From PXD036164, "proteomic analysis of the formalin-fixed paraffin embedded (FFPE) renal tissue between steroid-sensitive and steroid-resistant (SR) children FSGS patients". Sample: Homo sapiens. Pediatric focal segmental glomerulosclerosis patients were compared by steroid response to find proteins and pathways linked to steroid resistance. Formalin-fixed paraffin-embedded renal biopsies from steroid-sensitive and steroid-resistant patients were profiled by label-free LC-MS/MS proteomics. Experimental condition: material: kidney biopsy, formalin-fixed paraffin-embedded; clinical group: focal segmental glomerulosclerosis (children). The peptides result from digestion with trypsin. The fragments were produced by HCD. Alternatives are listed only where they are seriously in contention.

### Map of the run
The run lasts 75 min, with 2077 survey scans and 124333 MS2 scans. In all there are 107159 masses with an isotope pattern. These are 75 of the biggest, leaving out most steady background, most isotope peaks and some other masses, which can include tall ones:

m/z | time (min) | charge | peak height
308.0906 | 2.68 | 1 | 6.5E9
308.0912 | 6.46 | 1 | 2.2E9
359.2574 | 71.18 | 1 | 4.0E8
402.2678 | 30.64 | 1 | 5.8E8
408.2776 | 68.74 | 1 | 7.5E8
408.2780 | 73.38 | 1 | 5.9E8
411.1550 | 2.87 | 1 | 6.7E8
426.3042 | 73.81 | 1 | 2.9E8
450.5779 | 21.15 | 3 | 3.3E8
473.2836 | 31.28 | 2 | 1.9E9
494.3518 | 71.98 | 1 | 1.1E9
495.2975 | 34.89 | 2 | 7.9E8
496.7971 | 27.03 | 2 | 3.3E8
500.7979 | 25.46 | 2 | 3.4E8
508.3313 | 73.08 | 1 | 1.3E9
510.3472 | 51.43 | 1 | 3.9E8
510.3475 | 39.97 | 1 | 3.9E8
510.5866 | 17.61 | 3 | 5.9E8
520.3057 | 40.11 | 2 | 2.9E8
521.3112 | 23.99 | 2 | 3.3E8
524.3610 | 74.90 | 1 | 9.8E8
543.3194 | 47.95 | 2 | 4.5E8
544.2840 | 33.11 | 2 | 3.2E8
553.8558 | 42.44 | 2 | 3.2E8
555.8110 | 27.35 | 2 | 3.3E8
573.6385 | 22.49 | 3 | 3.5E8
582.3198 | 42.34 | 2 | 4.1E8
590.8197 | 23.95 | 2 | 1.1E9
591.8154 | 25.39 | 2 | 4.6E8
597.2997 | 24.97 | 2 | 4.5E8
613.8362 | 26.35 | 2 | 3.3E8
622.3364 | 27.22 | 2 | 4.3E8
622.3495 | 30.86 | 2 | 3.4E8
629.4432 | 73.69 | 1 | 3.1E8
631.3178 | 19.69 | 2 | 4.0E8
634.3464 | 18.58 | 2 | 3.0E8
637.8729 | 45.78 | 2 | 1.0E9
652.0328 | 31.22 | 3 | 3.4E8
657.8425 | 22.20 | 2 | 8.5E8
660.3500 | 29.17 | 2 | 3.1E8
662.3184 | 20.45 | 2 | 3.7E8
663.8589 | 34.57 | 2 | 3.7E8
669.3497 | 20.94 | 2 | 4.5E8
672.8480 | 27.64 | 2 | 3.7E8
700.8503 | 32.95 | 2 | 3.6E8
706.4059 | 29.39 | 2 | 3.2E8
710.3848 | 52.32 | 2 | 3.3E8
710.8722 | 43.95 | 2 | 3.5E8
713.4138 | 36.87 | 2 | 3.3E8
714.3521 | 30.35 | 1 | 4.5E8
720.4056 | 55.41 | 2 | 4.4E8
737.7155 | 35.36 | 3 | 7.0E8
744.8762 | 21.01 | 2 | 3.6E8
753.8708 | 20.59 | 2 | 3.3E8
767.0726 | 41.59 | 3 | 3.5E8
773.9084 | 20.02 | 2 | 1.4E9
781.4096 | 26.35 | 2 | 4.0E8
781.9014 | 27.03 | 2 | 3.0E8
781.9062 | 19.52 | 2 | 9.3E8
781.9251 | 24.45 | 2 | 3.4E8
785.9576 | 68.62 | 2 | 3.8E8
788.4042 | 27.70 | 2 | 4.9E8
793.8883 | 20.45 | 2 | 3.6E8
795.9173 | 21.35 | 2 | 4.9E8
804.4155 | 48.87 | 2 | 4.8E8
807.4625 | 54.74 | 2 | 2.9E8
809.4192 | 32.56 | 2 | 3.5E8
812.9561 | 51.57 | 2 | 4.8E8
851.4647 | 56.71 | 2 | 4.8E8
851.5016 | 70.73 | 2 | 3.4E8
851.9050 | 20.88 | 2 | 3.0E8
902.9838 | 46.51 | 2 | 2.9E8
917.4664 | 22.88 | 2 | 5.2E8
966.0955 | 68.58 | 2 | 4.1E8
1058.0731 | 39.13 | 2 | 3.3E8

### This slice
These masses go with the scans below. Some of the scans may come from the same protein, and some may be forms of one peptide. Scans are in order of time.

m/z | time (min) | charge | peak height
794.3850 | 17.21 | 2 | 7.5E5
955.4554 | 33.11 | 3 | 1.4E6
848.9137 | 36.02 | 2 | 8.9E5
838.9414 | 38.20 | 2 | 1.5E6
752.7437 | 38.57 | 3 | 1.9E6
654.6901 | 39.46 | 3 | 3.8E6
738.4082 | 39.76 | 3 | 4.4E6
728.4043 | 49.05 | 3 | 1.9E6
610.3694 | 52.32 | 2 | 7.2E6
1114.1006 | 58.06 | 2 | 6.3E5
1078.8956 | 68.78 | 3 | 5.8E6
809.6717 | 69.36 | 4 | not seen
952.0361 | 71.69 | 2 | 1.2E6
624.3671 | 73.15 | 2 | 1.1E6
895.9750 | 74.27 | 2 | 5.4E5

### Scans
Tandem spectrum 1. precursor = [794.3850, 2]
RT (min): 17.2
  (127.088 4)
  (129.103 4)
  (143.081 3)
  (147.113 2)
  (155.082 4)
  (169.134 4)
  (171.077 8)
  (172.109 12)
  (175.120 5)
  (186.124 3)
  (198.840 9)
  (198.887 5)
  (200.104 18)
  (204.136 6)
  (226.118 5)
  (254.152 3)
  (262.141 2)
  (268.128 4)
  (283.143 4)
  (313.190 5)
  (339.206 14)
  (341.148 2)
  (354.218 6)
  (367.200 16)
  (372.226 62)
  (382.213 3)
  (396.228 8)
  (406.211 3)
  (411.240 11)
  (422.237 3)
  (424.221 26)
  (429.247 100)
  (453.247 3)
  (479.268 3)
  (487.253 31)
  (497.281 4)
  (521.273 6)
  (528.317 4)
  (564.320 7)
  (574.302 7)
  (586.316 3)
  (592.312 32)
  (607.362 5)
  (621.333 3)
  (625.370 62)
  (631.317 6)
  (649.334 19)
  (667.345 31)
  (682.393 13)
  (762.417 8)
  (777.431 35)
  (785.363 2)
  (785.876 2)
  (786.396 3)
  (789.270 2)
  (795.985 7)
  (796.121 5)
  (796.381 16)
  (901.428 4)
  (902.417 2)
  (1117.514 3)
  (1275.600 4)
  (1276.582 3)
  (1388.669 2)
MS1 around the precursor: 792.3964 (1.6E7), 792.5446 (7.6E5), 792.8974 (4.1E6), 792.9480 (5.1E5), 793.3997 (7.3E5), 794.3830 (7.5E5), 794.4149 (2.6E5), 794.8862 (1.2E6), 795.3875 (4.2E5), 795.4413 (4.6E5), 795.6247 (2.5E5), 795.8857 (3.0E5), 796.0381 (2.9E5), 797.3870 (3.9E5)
Ions assigned: 487.253 [y4]; 200.104 [b2]; 172.109 [a2]; 313.190 [b3]; 129.103 [y1-H2O]; 901.428 [y8]; 1117.514 [y10]; 382.213 [b4-H2O]; 586.316 [y5]; 453.247 [b5-H2O]; 785.876 [precursor-NH3++]; 147.113 [y1]; 785.363 [precursor-H2O++]; 1388.669 [y13]; 262.141 [y2]
Best hit: (cam)-AALSASEGEEVPQDK, probability 40%
Protein: Apoptosis-inducing factor 1, mitochondrial (AIFM1, O95831), if the peptide is right

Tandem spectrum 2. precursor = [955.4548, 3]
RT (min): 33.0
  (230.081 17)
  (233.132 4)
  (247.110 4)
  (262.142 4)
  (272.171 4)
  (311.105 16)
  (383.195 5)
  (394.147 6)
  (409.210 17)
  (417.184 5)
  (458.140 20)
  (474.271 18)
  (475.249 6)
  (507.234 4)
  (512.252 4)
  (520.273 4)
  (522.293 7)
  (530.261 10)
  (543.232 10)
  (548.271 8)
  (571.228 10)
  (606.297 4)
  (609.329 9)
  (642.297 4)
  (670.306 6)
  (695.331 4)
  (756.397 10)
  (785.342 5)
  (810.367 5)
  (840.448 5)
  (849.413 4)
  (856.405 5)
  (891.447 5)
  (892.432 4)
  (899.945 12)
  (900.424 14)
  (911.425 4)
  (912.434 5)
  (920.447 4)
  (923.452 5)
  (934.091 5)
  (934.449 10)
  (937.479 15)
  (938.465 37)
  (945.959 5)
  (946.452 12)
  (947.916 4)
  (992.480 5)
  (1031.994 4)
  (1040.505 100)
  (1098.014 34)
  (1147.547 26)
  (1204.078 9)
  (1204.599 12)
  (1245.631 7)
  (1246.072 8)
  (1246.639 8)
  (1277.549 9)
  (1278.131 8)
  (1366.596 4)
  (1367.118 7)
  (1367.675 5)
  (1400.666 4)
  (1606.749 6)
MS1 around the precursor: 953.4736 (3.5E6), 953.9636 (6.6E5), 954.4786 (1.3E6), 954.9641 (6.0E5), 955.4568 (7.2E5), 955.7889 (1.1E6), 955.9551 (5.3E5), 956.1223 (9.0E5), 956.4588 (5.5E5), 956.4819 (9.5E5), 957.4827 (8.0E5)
Ions assigned: 1040.505 [y20++]; 1098.014 [y21++]; 1147.547 [y22++]; 458.140 [b3]; 474.271 [y4]; 311.105 [b2]; 571.228 [b4]; 543.232 [a4]; 1204.078 [y23++]; 670.306 [b5]; 1606.749 [y15-H2O]; 856.405 [y16++]; 383.195 [int. VDPA]; 247.110 [b2-CH4SO]; 606.297 [b5-CH4SO]; 642.297 [a5]; 1366.596 [b13-H2O]; 849.413 [y7]; 1031.994 [y20-NH3++]
Best hit: YM(ox)M(ox)IVDPAISSSGPAGSYRPYDEGLR, probability 90%
Protein: Lysosomal alpha-glucosidase (GAA, P10253)

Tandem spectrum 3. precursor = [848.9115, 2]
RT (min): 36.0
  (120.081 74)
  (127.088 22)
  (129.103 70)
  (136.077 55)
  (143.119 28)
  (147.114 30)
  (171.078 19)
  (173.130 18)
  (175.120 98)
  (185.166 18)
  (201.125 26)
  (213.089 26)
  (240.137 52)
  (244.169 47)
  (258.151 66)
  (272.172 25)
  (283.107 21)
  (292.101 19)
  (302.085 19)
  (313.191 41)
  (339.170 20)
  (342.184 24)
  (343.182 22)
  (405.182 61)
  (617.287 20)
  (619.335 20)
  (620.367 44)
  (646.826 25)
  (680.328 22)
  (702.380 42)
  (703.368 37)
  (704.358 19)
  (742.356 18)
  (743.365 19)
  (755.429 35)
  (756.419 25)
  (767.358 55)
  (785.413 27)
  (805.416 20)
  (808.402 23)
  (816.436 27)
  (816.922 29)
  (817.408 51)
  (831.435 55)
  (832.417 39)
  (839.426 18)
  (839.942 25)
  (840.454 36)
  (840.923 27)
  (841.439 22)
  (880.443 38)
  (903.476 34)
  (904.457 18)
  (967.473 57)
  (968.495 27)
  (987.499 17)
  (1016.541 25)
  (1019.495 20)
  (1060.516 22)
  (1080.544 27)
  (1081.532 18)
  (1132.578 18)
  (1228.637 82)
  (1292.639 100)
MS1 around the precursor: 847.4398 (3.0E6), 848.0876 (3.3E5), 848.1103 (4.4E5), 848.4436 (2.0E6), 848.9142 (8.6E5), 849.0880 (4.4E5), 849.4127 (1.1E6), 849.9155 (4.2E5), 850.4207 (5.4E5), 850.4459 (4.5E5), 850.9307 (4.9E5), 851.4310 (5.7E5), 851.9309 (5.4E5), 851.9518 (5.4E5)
Ions assigned: 1292.639 [y11]; 175.120 [y1]; 1228.637 [y11-CH4SO]; 120.081 [imm. F]; 258.151 [b3]; 405.182 [b4]; 967.473 [y8]; 767.358 [y6]; 240.137 [b3-H2O]; 880.443 [y7]; 903.476 [y8-CH4SO]; 1080.544 [y9]; 201.125 [b2]; 272.172 [y2]; 646.826 [y11++]; 680.328 [y5]; 292.101 [int. SGM(ox)]; 173.130 [a2]
Best hit: LSGM(ox)PDLSLSFM(ox)NPR, probability 99%
Protein: AP-3 complex subunit mu-1 (AP3M1, Q9Y2T2)

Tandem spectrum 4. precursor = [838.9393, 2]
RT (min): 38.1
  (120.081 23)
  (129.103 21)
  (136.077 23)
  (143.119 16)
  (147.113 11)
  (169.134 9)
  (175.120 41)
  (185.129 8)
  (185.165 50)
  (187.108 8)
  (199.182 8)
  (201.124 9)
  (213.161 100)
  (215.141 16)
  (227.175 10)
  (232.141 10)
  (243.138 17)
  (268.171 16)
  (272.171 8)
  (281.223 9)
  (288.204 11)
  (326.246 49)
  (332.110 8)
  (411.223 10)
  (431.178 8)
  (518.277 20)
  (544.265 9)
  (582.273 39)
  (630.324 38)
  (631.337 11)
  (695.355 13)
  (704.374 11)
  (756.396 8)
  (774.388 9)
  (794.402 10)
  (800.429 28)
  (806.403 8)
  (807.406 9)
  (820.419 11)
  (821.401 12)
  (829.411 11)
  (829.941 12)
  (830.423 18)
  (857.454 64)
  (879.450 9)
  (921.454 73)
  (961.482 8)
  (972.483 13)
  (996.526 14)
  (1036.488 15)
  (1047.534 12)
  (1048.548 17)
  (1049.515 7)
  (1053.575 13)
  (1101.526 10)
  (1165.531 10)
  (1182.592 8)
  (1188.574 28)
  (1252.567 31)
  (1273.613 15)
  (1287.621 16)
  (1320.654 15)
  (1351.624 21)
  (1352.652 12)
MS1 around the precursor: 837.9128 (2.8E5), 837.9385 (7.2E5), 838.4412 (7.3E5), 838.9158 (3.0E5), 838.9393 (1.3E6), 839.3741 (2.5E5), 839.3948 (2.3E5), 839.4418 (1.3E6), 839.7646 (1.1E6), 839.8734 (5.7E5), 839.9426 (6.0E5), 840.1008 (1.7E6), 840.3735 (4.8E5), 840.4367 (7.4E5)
Ions assigned: 213.161 [b2]; 921.454 [y7]; 857.454 [y7-CH4SO]; 185.165 [a2]; 326.246 [b3]; 175.120 [y1]; 582.273 [y4]; 1252.567 [y10]; 136.077 [imm. Y]; 1351.624 [y11]; 518.277 [y4-CH4SO]; 830.423 [precursor-NH3++]; 1287.621 [y11-CH4SO]; 1036.488 [y8]; 695.355 [y5]; 972.483 [y8-CH4SO]; 829.941 [precursor-H2O++]; 227.175 [int. LI]; 1101.526 [y9-CH4SO]; 1165.531 [y9]; 332.110 [int. SED]; 199.182 [int. LI-CO]; 431.178 [int. VSED]; 187.108 [int. VS]
Best hit: VLIVSEDPELPYM(ox)R, probability 70%; or VLIVSEDPELP(ox)YMR, probability 30%
Protein: Apoptosis-inducing factor 1, mitochondrial (AIFM1, O95831)

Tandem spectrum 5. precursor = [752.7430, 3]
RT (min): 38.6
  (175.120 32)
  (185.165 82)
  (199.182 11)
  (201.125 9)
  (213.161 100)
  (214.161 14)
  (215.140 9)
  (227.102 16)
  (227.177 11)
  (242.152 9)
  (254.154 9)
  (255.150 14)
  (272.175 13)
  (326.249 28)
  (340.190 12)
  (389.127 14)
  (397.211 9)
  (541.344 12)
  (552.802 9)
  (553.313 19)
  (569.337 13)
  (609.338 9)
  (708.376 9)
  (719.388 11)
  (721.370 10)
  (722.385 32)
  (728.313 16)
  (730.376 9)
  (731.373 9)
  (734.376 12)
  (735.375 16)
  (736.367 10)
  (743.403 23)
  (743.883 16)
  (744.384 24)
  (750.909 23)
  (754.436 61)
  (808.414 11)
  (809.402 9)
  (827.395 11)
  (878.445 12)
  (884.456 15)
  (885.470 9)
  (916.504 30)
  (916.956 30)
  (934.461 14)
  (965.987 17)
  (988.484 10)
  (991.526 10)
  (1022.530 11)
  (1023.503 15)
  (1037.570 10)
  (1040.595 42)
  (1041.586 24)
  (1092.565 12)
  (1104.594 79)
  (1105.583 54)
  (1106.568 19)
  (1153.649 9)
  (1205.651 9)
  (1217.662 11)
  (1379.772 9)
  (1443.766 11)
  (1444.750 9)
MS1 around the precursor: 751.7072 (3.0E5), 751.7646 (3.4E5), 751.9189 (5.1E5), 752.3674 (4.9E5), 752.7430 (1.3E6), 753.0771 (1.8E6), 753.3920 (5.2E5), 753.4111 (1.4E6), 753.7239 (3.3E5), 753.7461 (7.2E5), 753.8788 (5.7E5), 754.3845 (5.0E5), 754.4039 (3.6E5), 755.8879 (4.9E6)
Ions assigned: 213.161 [b2]; 185.165 [a2]; 1104.594 [y9]; 1040.595 [y9-CH4SO]; 722.385 [y12++]; 326.249 [b3]; 965.987 [y16++]; 541.344 [y5]; 340.190 [int. PEL]; 1217.662 [y10]; 1443.766 [y12]; 1022.530 [y17++]; 808.414 [y13++]; 552.802 [y9++]; 609.338 [y10++]; 1379.772 [y12-CH4SO]
Best hit: VLIVSED(cam)PELPYM(ox)RPPLSK, probability 25%; or VLIVSED(cam)PELP(ox)YMRPPLSK, probability 5%
Protein: Apoptosis-inducing factor 1, mitochondrial (AIFM1, O95831), if the peptide is right

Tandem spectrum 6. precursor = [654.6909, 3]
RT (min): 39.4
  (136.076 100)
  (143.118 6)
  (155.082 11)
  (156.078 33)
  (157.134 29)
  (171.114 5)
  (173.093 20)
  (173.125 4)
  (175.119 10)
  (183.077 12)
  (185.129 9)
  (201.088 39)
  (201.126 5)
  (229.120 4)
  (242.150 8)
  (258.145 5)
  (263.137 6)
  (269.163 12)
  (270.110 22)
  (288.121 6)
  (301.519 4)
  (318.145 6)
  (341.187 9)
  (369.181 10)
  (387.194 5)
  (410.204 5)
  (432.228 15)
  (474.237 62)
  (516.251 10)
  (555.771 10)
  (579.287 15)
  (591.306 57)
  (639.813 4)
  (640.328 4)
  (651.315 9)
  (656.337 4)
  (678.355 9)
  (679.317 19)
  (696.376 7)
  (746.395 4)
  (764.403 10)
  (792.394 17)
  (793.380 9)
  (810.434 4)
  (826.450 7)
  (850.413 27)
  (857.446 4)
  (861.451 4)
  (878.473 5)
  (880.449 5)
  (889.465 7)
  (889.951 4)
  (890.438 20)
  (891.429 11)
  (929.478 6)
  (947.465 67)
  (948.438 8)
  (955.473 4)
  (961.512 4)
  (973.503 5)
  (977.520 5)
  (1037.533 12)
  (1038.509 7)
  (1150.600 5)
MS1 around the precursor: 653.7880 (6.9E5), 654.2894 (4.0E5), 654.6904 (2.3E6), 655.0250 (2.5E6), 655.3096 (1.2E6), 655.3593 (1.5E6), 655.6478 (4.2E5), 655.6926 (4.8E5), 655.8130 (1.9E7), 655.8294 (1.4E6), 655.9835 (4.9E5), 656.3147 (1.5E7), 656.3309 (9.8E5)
Ions assigned: 157.134 [a2]; 890.438 [y8]; 793.380 [y7]; 185.129 [b2]; 242.150 [b3]; 696.376 [y12++]; 889.465 [y16++]; 826.450 [y8-CH4SO]; 880.449 [y16-H2O++]; 1150.600 [y10]; 810.434 [y14++]
Best hit: ALGTEVIQLFPEK(me)GNM(ox)GK, probability 15%; or ALGTEVIQLFPEKGNM(ox)GK(me), probability 15%; or ALGTEVIQLFPE(me)KGNM(ox)GK, probability 5%
Protein: Apoptosis-inducing factor 1, mitochondrial (AIFM1, O95831), if the peptide is right

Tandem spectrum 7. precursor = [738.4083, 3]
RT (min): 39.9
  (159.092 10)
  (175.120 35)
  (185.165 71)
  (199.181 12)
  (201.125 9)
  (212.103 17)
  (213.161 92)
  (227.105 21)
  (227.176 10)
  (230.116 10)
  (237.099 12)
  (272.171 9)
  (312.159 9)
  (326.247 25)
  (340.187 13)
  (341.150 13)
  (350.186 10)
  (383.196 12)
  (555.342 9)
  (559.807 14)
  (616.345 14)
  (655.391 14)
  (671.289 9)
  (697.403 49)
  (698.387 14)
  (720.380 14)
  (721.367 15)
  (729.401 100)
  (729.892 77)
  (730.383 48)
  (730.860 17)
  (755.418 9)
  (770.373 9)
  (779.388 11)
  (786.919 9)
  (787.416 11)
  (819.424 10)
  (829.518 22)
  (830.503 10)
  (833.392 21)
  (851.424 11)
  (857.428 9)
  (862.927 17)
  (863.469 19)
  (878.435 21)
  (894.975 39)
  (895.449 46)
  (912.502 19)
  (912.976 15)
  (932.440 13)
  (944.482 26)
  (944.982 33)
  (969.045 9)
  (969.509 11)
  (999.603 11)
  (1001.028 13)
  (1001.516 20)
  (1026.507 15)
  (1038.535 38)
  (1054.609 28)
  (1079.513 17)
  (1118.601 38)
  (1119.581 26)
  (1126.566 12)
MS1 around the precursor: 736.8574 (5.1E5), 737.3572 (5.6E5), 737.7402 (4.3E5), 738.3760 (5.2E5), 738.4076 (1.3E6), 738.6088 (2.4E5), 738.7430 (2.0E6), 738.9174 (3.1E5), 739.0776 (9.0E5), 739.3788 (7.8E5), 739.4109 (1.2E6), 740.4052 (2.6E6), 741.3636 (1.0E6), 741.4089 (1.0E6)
Ions assigned: 729.401 [y12++]; 213.161 [b2]; 185.165 [a2]; 697.403 [y12-CH4SO++]; 1118.601 [y9]; 944.982 [y16++ isotope]; 1054.609 [y9-CH4SO]; 944.482 [y16++]; 326.247 [b3]; 720.380 [y12-H2O++]; 616.345 [y10++]; 559.807 [y9++]; 1001.028 [y17++]; 340.187 [int. PEL]; 787.416 [y13++ isotope]; 851.424 [y14++]; 786.919 [y13++]; 555.342 [y5]
Best hit: VLIVSEDPELPYM(ox)RPPLSK(me), probability 25%; or VLIVSEDPELPYM(ox)R(me)PPLSK, probability 5%
Protein: Apoptosis-inducing factor 1, mitochondrial (AIFM1, O95831), if the peptide is right

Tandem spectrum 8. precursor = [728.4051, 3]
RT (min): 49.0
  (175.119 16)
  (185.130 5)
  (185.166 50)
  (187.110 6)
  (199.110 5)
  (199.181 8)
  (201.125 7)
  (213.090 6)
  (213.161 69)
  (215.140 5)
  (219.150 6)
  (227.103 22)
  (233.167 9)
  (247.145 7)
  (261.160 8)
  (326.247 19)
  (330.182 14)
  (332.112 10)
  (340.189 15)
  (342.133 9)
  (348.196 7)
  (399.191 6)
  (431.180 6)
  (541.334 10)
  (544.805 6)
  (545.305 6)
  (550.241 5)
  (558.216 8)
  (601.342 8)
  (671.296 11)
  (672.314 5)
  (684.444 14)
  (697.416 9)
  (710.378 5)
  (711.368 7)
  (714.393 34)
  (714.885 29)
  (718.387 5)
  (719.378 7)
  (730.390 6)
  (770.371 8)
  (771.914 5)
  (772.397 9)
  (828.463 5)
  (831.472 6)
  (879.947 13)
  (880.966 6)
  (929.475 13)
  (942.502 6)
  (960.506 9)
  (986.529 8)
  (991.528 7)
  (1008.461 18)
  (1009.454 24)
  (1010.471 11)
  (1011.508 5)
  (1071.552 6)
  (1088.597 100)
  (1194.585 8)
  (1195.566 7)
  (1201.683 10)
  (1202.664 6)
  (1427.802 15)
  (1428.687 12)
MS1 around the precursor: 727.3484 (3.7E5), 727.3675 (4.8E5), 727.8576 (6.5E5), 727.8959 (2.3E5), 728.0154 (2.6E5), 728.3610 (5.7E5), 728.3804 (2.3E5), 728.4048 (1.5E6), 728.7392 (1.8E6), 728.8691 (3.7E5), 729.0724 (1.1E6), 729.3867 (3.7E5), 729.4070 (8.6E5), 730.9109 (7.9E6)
Ions assigned: 1088.597 [y9]; 213.161 [b2]; 185.166 [a2]; 714.393 [y12++]; 227.103 [int. PE]; 326.247 [b3]; 340.189 [int. PEL]; 929.475 [y16++]; 879.947 [y15++]; 541.334 [y5]; 1201.683 [y10]; 332.112 [int. SED]; 342.133 [int. EDP]; 601.342 [y10++]; 991.528 [y8]; 201.125 [int. LS]; 1071.552 [y9-NH3]; 187.110 [int. VS]; 545.305 [y9++ isotope]; 213.090 [int. DP]; 544.805 [y9++]; 431.180 [int. VSED]; 771.914 [y13++]; 199.110 [int. PE-CO]; 828.463 [y7]
Best hit: VLIVSEDPELPYMRPPLSK, probability 99%
Protein: Apoptosis-inducing factor 1, mitochondrial (AIFM1, O95831)

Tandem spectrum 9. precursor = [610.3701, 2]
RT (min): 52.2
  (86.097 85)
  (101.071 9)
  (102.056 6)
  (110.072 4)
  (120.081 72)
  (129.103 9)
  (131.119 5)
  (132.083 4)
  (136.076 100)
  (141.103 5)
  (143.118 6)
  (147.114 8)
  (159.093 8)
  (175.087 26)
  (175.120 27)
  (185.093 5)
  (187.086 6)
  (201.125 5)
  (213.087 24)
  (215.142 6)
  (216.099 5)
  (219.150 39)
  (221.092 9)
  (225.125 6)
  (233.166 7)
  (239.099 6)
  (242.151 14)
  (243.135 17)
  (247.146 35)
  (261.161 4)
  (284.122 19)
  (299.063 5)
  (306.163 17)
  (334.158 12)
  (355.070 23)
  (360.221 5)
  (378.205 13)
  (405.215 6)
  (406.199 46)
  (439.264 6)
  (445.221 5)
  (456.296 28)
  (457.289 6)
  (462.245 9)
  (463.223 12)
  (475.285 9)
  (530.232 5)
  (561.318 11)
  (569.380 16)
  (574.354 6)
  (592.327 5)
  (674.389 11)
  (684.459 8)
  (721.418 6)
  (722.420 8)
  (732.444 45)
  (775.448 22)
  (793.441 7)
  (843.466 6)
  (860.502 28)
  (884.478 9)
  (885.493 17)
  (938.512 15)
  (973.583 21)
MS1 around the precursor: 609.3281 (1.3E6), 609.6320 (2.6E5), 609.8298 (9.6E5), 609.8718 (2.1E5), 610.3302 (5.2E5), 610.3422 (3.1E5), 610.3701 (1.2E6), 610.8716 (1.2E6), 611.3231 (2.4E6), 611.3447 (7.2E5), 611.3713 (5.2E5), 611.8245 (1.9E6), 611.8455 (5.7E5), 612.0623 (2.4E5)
Ions assigned: 136.076 [imm. Y]; 86.097 [imm. L/I]; 120.081 [imm. F]; 732.444 [y6]; 219.150 [a2]; 247.146 [b2]; 860.502 [y7]; 456.296 [y4]; 175.120 [y1]; 973.583 [y8]; 569.380 [y5]; 242.151 [int. LQ]; 101.071 [imm. Q]; 233.166 [int. FL-CO]; 405.215 [int. LQY]; 439.264 [y4-NH3]; 261.161 [int. FL]
Best hit: VFLQYLPAIR, probability 99%
Protein: Guanine nucleotide-binding protein subunit alpha-13 (GNA13, Q14344)

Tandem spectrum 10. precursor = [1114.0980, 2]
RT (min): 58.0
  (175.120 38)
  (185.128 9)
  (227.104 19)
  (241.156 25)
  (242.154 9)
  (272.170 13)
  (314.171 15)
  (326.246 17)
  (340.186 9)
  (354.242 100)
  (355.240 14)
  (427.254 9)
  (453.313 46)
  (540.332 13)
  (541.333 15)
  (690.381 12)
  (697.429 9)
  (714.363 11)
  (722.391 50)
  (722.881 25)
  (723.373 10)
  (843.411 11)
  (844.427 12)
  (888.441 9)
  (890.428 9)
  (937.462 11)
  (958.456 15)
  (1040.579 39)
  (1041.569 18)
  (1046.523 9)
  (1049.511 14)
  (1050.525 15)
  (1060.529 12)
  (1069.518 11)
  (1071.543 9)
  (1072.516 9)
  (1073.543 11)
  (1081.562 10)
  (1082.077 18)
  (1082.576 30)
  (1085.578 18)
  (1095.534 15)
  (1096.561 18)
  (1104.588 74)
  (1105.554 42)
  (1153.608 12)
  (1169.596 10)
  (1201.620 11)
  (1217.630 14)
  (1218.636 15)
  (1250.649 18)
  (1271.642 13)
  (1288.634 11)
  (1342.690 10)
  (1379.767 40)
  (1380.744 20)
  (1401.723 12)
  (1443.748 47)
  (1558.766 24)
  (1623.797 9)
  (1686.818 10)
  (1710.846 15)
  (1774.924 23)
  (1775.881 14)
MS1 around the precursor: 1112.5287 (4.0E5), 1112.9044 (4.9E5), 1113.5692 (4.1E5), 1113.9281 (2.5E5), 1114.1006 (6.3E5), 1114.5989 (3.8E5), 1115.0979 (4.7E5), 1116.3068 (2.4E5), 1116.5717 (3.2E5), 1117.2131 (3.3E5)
Ions assigned: 354.242 [b3]; 1104.588 [y9]; 722.391 [y12++]; 1443.748 [y12]; 453.313 [b4]; 1105.554 [precursor-NH3++]; 1379.767 [y12-CH4SO]; 241.156 [b2]; 1558.766 [y13]; 227.104 [int. PE]; 1041.569 [y18-H2O++]; 326.246 [a3]; 541.333 [y5]; 540.332 [b5]; 844.427 [y14++]; 937.462 [y16++]; 1686.818 [b14]; 427.254 [y4-NH3]; 340.186 [int. PEL]; 697.429 [y6]
Best hit: (fo)-VLIVSEDPELPYM(ox)RPPLSK, probability 70%; or (fo)-VLIVSEDPELP(ox)YMRPPLSK, probability 20%
Protein: Apoptosis-inducing factor 1, mitochondrial (AIFM1, O95831)

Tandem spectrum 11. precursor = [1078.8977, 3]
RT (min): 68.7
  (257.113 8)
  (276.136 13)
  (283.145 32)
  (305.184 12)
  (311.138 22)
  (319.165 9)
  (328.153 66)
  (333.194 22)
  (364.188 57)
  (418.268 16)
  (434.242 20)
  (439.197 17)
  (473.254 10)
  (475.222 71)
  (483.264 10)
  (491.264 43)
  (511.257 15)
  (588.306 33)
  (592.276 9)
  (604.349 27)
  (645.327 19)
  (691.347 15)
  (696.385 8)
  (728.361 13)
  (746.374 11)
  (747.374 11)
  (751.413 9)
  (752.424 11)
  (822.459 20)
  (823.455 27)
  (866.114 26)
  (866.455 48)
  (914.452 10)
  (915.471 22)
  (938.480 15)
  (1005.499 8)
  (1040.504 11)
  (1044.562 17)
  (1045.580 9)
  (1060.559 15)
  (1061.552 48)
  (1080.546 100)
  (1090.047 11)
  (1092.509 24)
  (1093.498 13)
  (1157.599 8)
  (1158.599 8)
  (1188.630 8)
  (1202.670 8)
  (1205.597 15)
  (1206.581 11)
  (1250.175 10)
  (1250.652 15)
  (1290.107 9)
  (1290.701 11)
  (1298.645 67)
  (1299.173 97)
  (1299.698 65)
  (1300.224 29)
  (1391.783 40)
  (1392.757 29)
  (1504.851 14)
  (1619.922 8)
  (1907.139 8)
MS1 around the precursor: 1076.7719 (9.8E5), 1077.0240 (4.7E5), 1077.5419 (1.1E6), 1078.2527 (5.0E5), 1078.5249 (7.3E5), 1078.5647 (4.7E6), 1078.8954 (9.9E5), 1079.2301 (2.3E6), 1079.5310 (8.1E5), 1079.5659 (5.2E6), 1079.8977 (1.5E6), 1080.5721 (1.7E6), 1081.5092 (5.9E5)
Ions assigned: 364.188 [b3]; 1391.783 [y14]; 1044.562 [y11]; 418.268 [y4]; 511.257 [b4]; 1504.851 [y15]; 305.184 [y3]; 483.264 [a4]; 696.385 [y14++]
Best hit: SIYFQPPSFYVSAQDLPHIENGGVAVLTGK, probability 60%
Protein: Apoptosis-inducing factor 1, mitochondrial (AIFM1, O95831), if the peptide is right

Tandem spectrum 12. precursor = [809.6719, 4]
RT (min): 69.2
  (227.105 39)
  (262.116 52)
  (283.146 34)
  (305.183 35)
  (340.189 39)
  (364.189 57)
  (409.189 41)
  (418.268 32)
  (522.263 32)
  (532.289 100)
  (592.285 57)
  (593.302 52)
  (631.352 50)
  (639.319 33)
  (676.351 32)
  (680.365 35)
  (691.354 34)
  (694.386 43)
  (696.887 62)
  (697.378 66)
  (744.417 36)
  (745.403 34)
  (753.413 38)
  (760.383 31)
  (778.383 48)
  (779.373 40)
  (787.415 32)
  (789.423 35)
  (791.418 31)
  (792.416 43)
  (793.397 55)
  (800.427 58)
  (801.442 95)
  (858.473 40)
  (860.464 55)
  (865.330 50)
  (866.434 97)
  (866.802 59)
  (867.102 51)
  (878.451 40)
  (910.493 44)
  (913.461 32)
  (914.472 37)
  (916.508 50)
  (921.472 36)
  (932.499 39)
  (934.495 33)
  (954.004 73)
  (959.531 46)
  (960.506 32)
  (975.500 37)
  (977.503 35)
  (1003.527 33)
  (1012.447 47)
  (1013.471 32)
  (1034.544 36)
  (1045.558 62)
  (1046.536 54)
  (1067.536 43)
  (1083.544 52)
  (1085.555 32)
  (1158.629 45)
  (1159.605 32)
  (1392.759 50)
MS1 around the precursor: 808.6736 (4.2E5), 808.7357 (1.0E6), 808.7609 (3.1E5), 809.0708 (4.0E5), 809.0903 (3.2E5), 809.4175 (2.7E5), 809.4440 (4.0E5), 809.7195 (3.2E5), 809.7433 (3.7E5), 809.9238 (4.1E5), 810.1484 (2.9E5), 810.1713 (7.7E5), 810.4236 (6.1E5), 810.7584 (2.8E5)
Ions assigned: 866.434 [y25+++]; 954.004 [y19++]; 1045.558 [y11]; 696.887 [y14++]; 364.189 [b3]; 1392.759 [y14]; 916.508 [y10]; 1158.629 [y12]; 910.493 [y18++]; 1067.536 [b9]; 753.413 [y15++]; 744.417 [y15-H2O++]; 305.183 [y3]; 1003.527 [y20++]; 639.319 [b5]; 418.268 [y4]
Best hit: SIYFQPPSFYVSAQDLPHIEN(deam)GGVAVLTGK, probability 80%
Protein: Apoptosis-inducing factor 1, mitochondrial (AIFM1, O95831), if the peptide is right

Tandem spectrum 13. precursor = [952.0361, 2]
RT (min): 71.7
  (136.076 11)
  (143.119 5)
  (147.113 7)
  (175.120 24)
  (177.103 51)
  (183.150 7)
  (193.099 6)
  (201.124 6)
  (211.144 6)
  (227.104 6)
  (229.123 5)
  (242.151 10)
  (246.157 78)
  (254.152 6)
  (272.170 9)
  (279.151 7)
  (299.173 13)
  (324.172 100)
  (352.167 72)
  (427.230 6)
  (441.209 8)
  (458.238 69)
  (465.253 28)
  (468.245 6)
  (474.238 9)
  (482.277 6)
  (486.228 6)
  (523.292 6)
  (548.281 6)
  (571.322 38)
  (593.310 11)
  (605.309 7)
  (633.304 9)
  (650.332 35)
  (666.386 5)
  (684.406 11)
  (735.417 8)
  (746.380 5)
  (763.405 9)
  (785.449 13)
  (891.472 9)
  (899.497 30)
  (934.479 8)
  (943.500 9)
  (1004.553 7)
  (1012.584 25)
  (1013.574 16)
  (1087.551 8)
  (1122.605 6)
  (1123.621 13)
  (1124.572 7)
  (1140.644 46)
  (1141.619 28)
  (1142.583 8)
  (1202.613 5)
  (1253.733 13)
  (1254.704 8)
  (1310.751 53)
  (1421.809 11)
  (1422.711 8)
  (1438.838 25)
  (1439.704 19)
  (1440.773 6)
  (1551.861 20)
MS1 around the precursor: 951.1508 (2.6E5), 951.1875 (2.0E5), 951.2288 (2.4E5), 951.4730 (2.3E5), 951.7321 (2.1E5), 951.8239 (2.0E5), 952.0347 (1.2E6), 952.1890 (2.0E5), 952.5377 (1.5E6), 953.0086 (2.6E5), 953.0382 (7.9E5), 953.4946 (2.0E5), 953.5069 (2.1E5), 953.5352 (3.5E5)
Ions assigned: 324.172 [a2]; 246.157 [y2]; 352.167 [b2]; 458.238 [y4]; 1310.751 [y12]; 177.103 [a1]; 1140.644 [y10]; 571.322 [y5]; 650.332 [b5]; 899.497 [y8]; 465.253 [b3]; 1012.584 [y9]; 175.120 [y1]; 785.449 [y7]; 299.173 [int. LQG]; 1253.733 [y11]; 1123.621 [y10-NH3]; 593.310 [b4]; 684.406 [y6]; 242.151 [int. LQ]; 633.304 [b5-NH3]; 891.472 [b7]; 441.209 [y4-NH3]; 1004.553 [b8]; 183.150 [int. LP-CO]; 427.230 [int. QGIQ]; 211.144 [int. LP]; 746.380 [b6-NH3]; 1202.613 [b10-NH3]
Best hit: (cam)-FFLQGIQLNTILPDAR, probability 60%
Protein: Lysosome-associated membrane glycoprotein 1 (LAMP1, P11279), if the peptide is right

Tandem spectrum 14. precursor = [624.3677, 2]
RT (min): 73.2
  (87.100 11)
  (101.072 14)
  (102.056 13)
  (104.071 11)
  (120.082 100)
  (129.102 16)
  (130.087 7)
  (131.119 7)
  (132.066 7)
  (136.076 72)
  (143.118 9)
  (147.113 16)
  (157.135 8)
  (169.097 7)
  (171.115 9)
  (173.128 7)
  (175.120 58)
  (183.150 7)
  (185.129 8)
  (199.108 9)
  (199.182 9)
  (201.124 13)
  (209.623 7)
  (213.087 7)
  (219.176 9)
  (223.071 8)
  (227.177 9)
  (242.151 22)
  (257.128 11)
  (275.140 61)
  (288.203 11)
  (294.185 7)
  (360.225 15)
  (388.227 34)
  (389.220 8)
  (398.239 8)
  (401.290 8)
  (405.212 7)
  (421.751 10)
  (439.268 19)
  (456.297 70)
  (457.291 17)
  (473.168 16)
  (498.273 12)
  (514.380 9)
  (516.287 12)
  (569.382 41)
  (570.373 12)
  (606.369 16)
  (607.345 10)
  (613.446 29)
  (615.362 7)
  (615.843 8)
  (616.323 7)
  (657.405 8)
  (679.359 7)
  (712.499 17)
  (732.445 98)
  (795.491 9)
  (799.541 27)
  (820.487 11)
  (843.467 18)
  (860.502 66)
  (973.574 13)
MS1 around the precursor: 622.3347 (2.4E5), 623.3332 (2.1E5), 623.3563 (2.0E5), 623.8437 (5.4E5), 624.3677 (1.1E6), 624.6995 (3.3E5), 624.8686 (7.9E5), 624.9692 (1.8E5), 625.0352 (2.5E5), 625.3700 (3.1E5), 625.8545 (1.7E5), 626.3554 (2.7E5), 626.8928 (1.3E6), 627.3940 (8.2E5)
Relative to scan 9, this peptide measures about 28.00 Da heavier. Shared peaks include that scan's y1, y4, y5, y6, y7 and y8. Shifted by that mass: scan 9's b2 to 275.140.
Ions assigned: 120.082 [imm. F]; 732.445 [y6]; 136.076 [imm. Y]; 456.297 [y4]; 860.502 [y7]; 275.140 [b2]; 175.120 [y1]; 569.382 [y5]; 388.227 [b3]; 242.151 [int. LQ]; 439.268 [y4-NH3]; 843.467 [y7-NH3]; 360.225 [a3]; 101.072 [imm. Q]; 973.574 [y8]; 498.273 [b4-H2O]; 516.287 [b4]; 257.128 [b2-H2O]; 288.203 [y2]; 157.135 [int. AI-CO]; 389.220 [int. FLQ]; 615.843 [precursor-NH3++]; 185.129 [int. AI]; 679.359 [b5]; 405.212 [int. LQY]; 615.362 [precursor-H2O++]; 169.097 [int. PA]
Best hit: (fo)-VFLQYLPAIR, probability 85%
Protein: Guanine nucleotide-binding protein subunit alpha-13 (GNA13, Q14344)

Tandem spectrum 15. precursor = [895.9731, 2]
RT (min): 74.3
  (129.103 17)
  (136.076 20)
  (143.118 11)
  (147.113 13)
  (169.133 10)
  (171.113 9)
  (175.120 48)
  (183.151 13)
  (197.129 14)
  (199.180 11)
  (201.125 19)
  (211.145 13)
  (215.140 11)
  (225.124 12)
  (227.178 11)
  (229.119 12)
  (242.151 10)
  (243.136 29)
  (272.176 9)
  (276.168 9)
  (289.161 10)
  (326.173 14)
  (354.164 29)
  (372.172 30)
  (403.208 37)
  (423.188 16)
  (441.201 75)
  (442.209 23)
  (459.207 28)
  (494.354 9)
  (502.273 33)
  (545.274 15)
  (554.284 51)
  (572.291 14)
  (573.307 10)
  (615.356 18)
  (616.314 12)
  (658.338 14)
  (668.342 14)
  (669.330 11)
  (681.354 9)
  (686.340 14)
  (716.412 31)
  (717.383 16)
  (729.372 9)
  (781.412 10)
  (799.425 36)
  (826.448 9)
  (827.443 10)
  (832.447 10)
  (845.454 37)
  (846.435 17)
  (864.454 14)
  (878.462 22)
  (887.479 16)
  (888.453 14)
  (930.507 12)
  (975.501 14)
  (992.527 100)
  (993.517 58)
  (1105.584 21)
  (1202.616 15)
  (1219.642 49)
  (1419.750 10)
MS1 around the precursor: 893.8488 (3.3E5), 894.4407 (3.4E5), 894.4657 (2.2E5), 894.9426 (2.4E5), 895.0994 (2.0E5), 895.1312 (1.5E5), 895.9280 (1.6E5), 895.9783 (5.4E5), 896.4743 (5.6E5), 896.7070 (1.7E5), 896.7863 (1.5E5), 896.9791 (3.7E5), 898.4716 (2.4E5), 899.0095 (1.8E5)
Ions assigned: 992.527 [y8]; 441.201 [b4-H2O]; 554.284 [b5-H2O]; 1219.642 [y10]; 175.120 [y1]; 403.208 [y3]; 845.454 [y7]; 799.425 [b7]; 502.273 [y4]; 716.412 [y6]; 372.172 [b3]; 354.164 [b3-H2O]; 243.136 [b2]; 459.207 [b4]; 1105.584 [y9]; 201.125 [int. SL]; 615.356 [y5]; 1202.616 [y10-NH3]; 658.338 [a6]; 975.501 [y8-NH3]; 572.291 [b5]; 686.340 [b6]; 225.124 [b2-H2O]; 215.140 [a2]; 289.161 [y2]; 1419.750 [y12]; 827.443 [y7-H2O]; 781.412 [b7-H2O]
Best hit: (fo)-LTESLNIFETIVNNR, probability 90%
Protein: Guanine nucleotide-binding protein subunit alpha-13 (GNA13, Q14344)

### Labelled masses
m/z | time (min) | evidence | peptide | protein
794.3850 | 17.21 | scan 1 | (cam)-AALSASEGEEVPQDK (only a guess) | AIFM1, if the peptide is right
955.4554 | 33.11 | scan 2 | YM(ox)M(ox)IVDPAISSSGPAGSYRPYDEGLR | GAA
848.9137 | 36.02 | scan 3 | LSGM(ox)PDLSLSFM(ox)NPR | AP3M1
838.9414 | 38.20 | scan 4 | VLIVSEDPELPYM(ox)R (site uncertain) | AIFM1
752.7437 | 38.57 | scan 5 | VLIVSED(cam)PELPYM(ox)RPPLSK (only a guess) | AIFM1, if the peptide is right
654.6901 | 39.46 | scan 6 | ALGTEVIQLFPEK(me)GNM(ox)GK (only a guess) | AIFM1, if the peptide is right
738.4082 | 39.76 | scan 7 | VLIVSEDPELPYM(ox)RPPLSK(me) (only a guess) | AIFM1, if the peptide is right
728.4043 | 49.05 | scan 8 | VLIVSEDPELPYMRPPLSK | AIFM1
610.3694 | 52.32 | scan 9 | VFLQYLPAIR | GNA13
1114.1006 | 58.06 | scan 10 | (fo)-VLIVSEDPELPYM(ox)RPPLSK (site uncertain) | AIFM1
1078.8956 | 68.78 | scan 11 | SIYFQPPSFYVSAQDLPHIENGGVAVLTGK (uncertain) | AIFM1, if the peptide is right
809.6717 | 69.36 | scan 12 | SIYFQPPSFYVSAQDLPHIEN(deam)GGVAVLTGK (uncertain) | AIFM1, if the peptide is right
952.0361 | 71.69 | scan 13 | (cam)-FFLQGIQLNTILPDAR (uncertain) | LAMP1, if the peptide is right
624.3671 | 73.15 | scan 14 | (fo)-VFLQYLPAIR | GNA13
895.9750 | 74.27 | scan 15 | (fo)-LTESLNIFETIVNNR | GNA13

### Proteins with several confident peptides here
- Scans 4, 8 and 10: 2 peptides of Apoptosis-inducing factor 1, mitochondrial (AIFM1, O95831). These scans cover residues 159-177 of its 613 residues. Scans 1, 5, 6, 7, 11 and 12 may belong here too.
- Scans 9, 14 and 15: 2 peptides of Guanine nucleotide-binding protein subunit alpha-13 (GNA13, Q14344). These scans cover residues 141-150 and 265-279 of its 377 residues.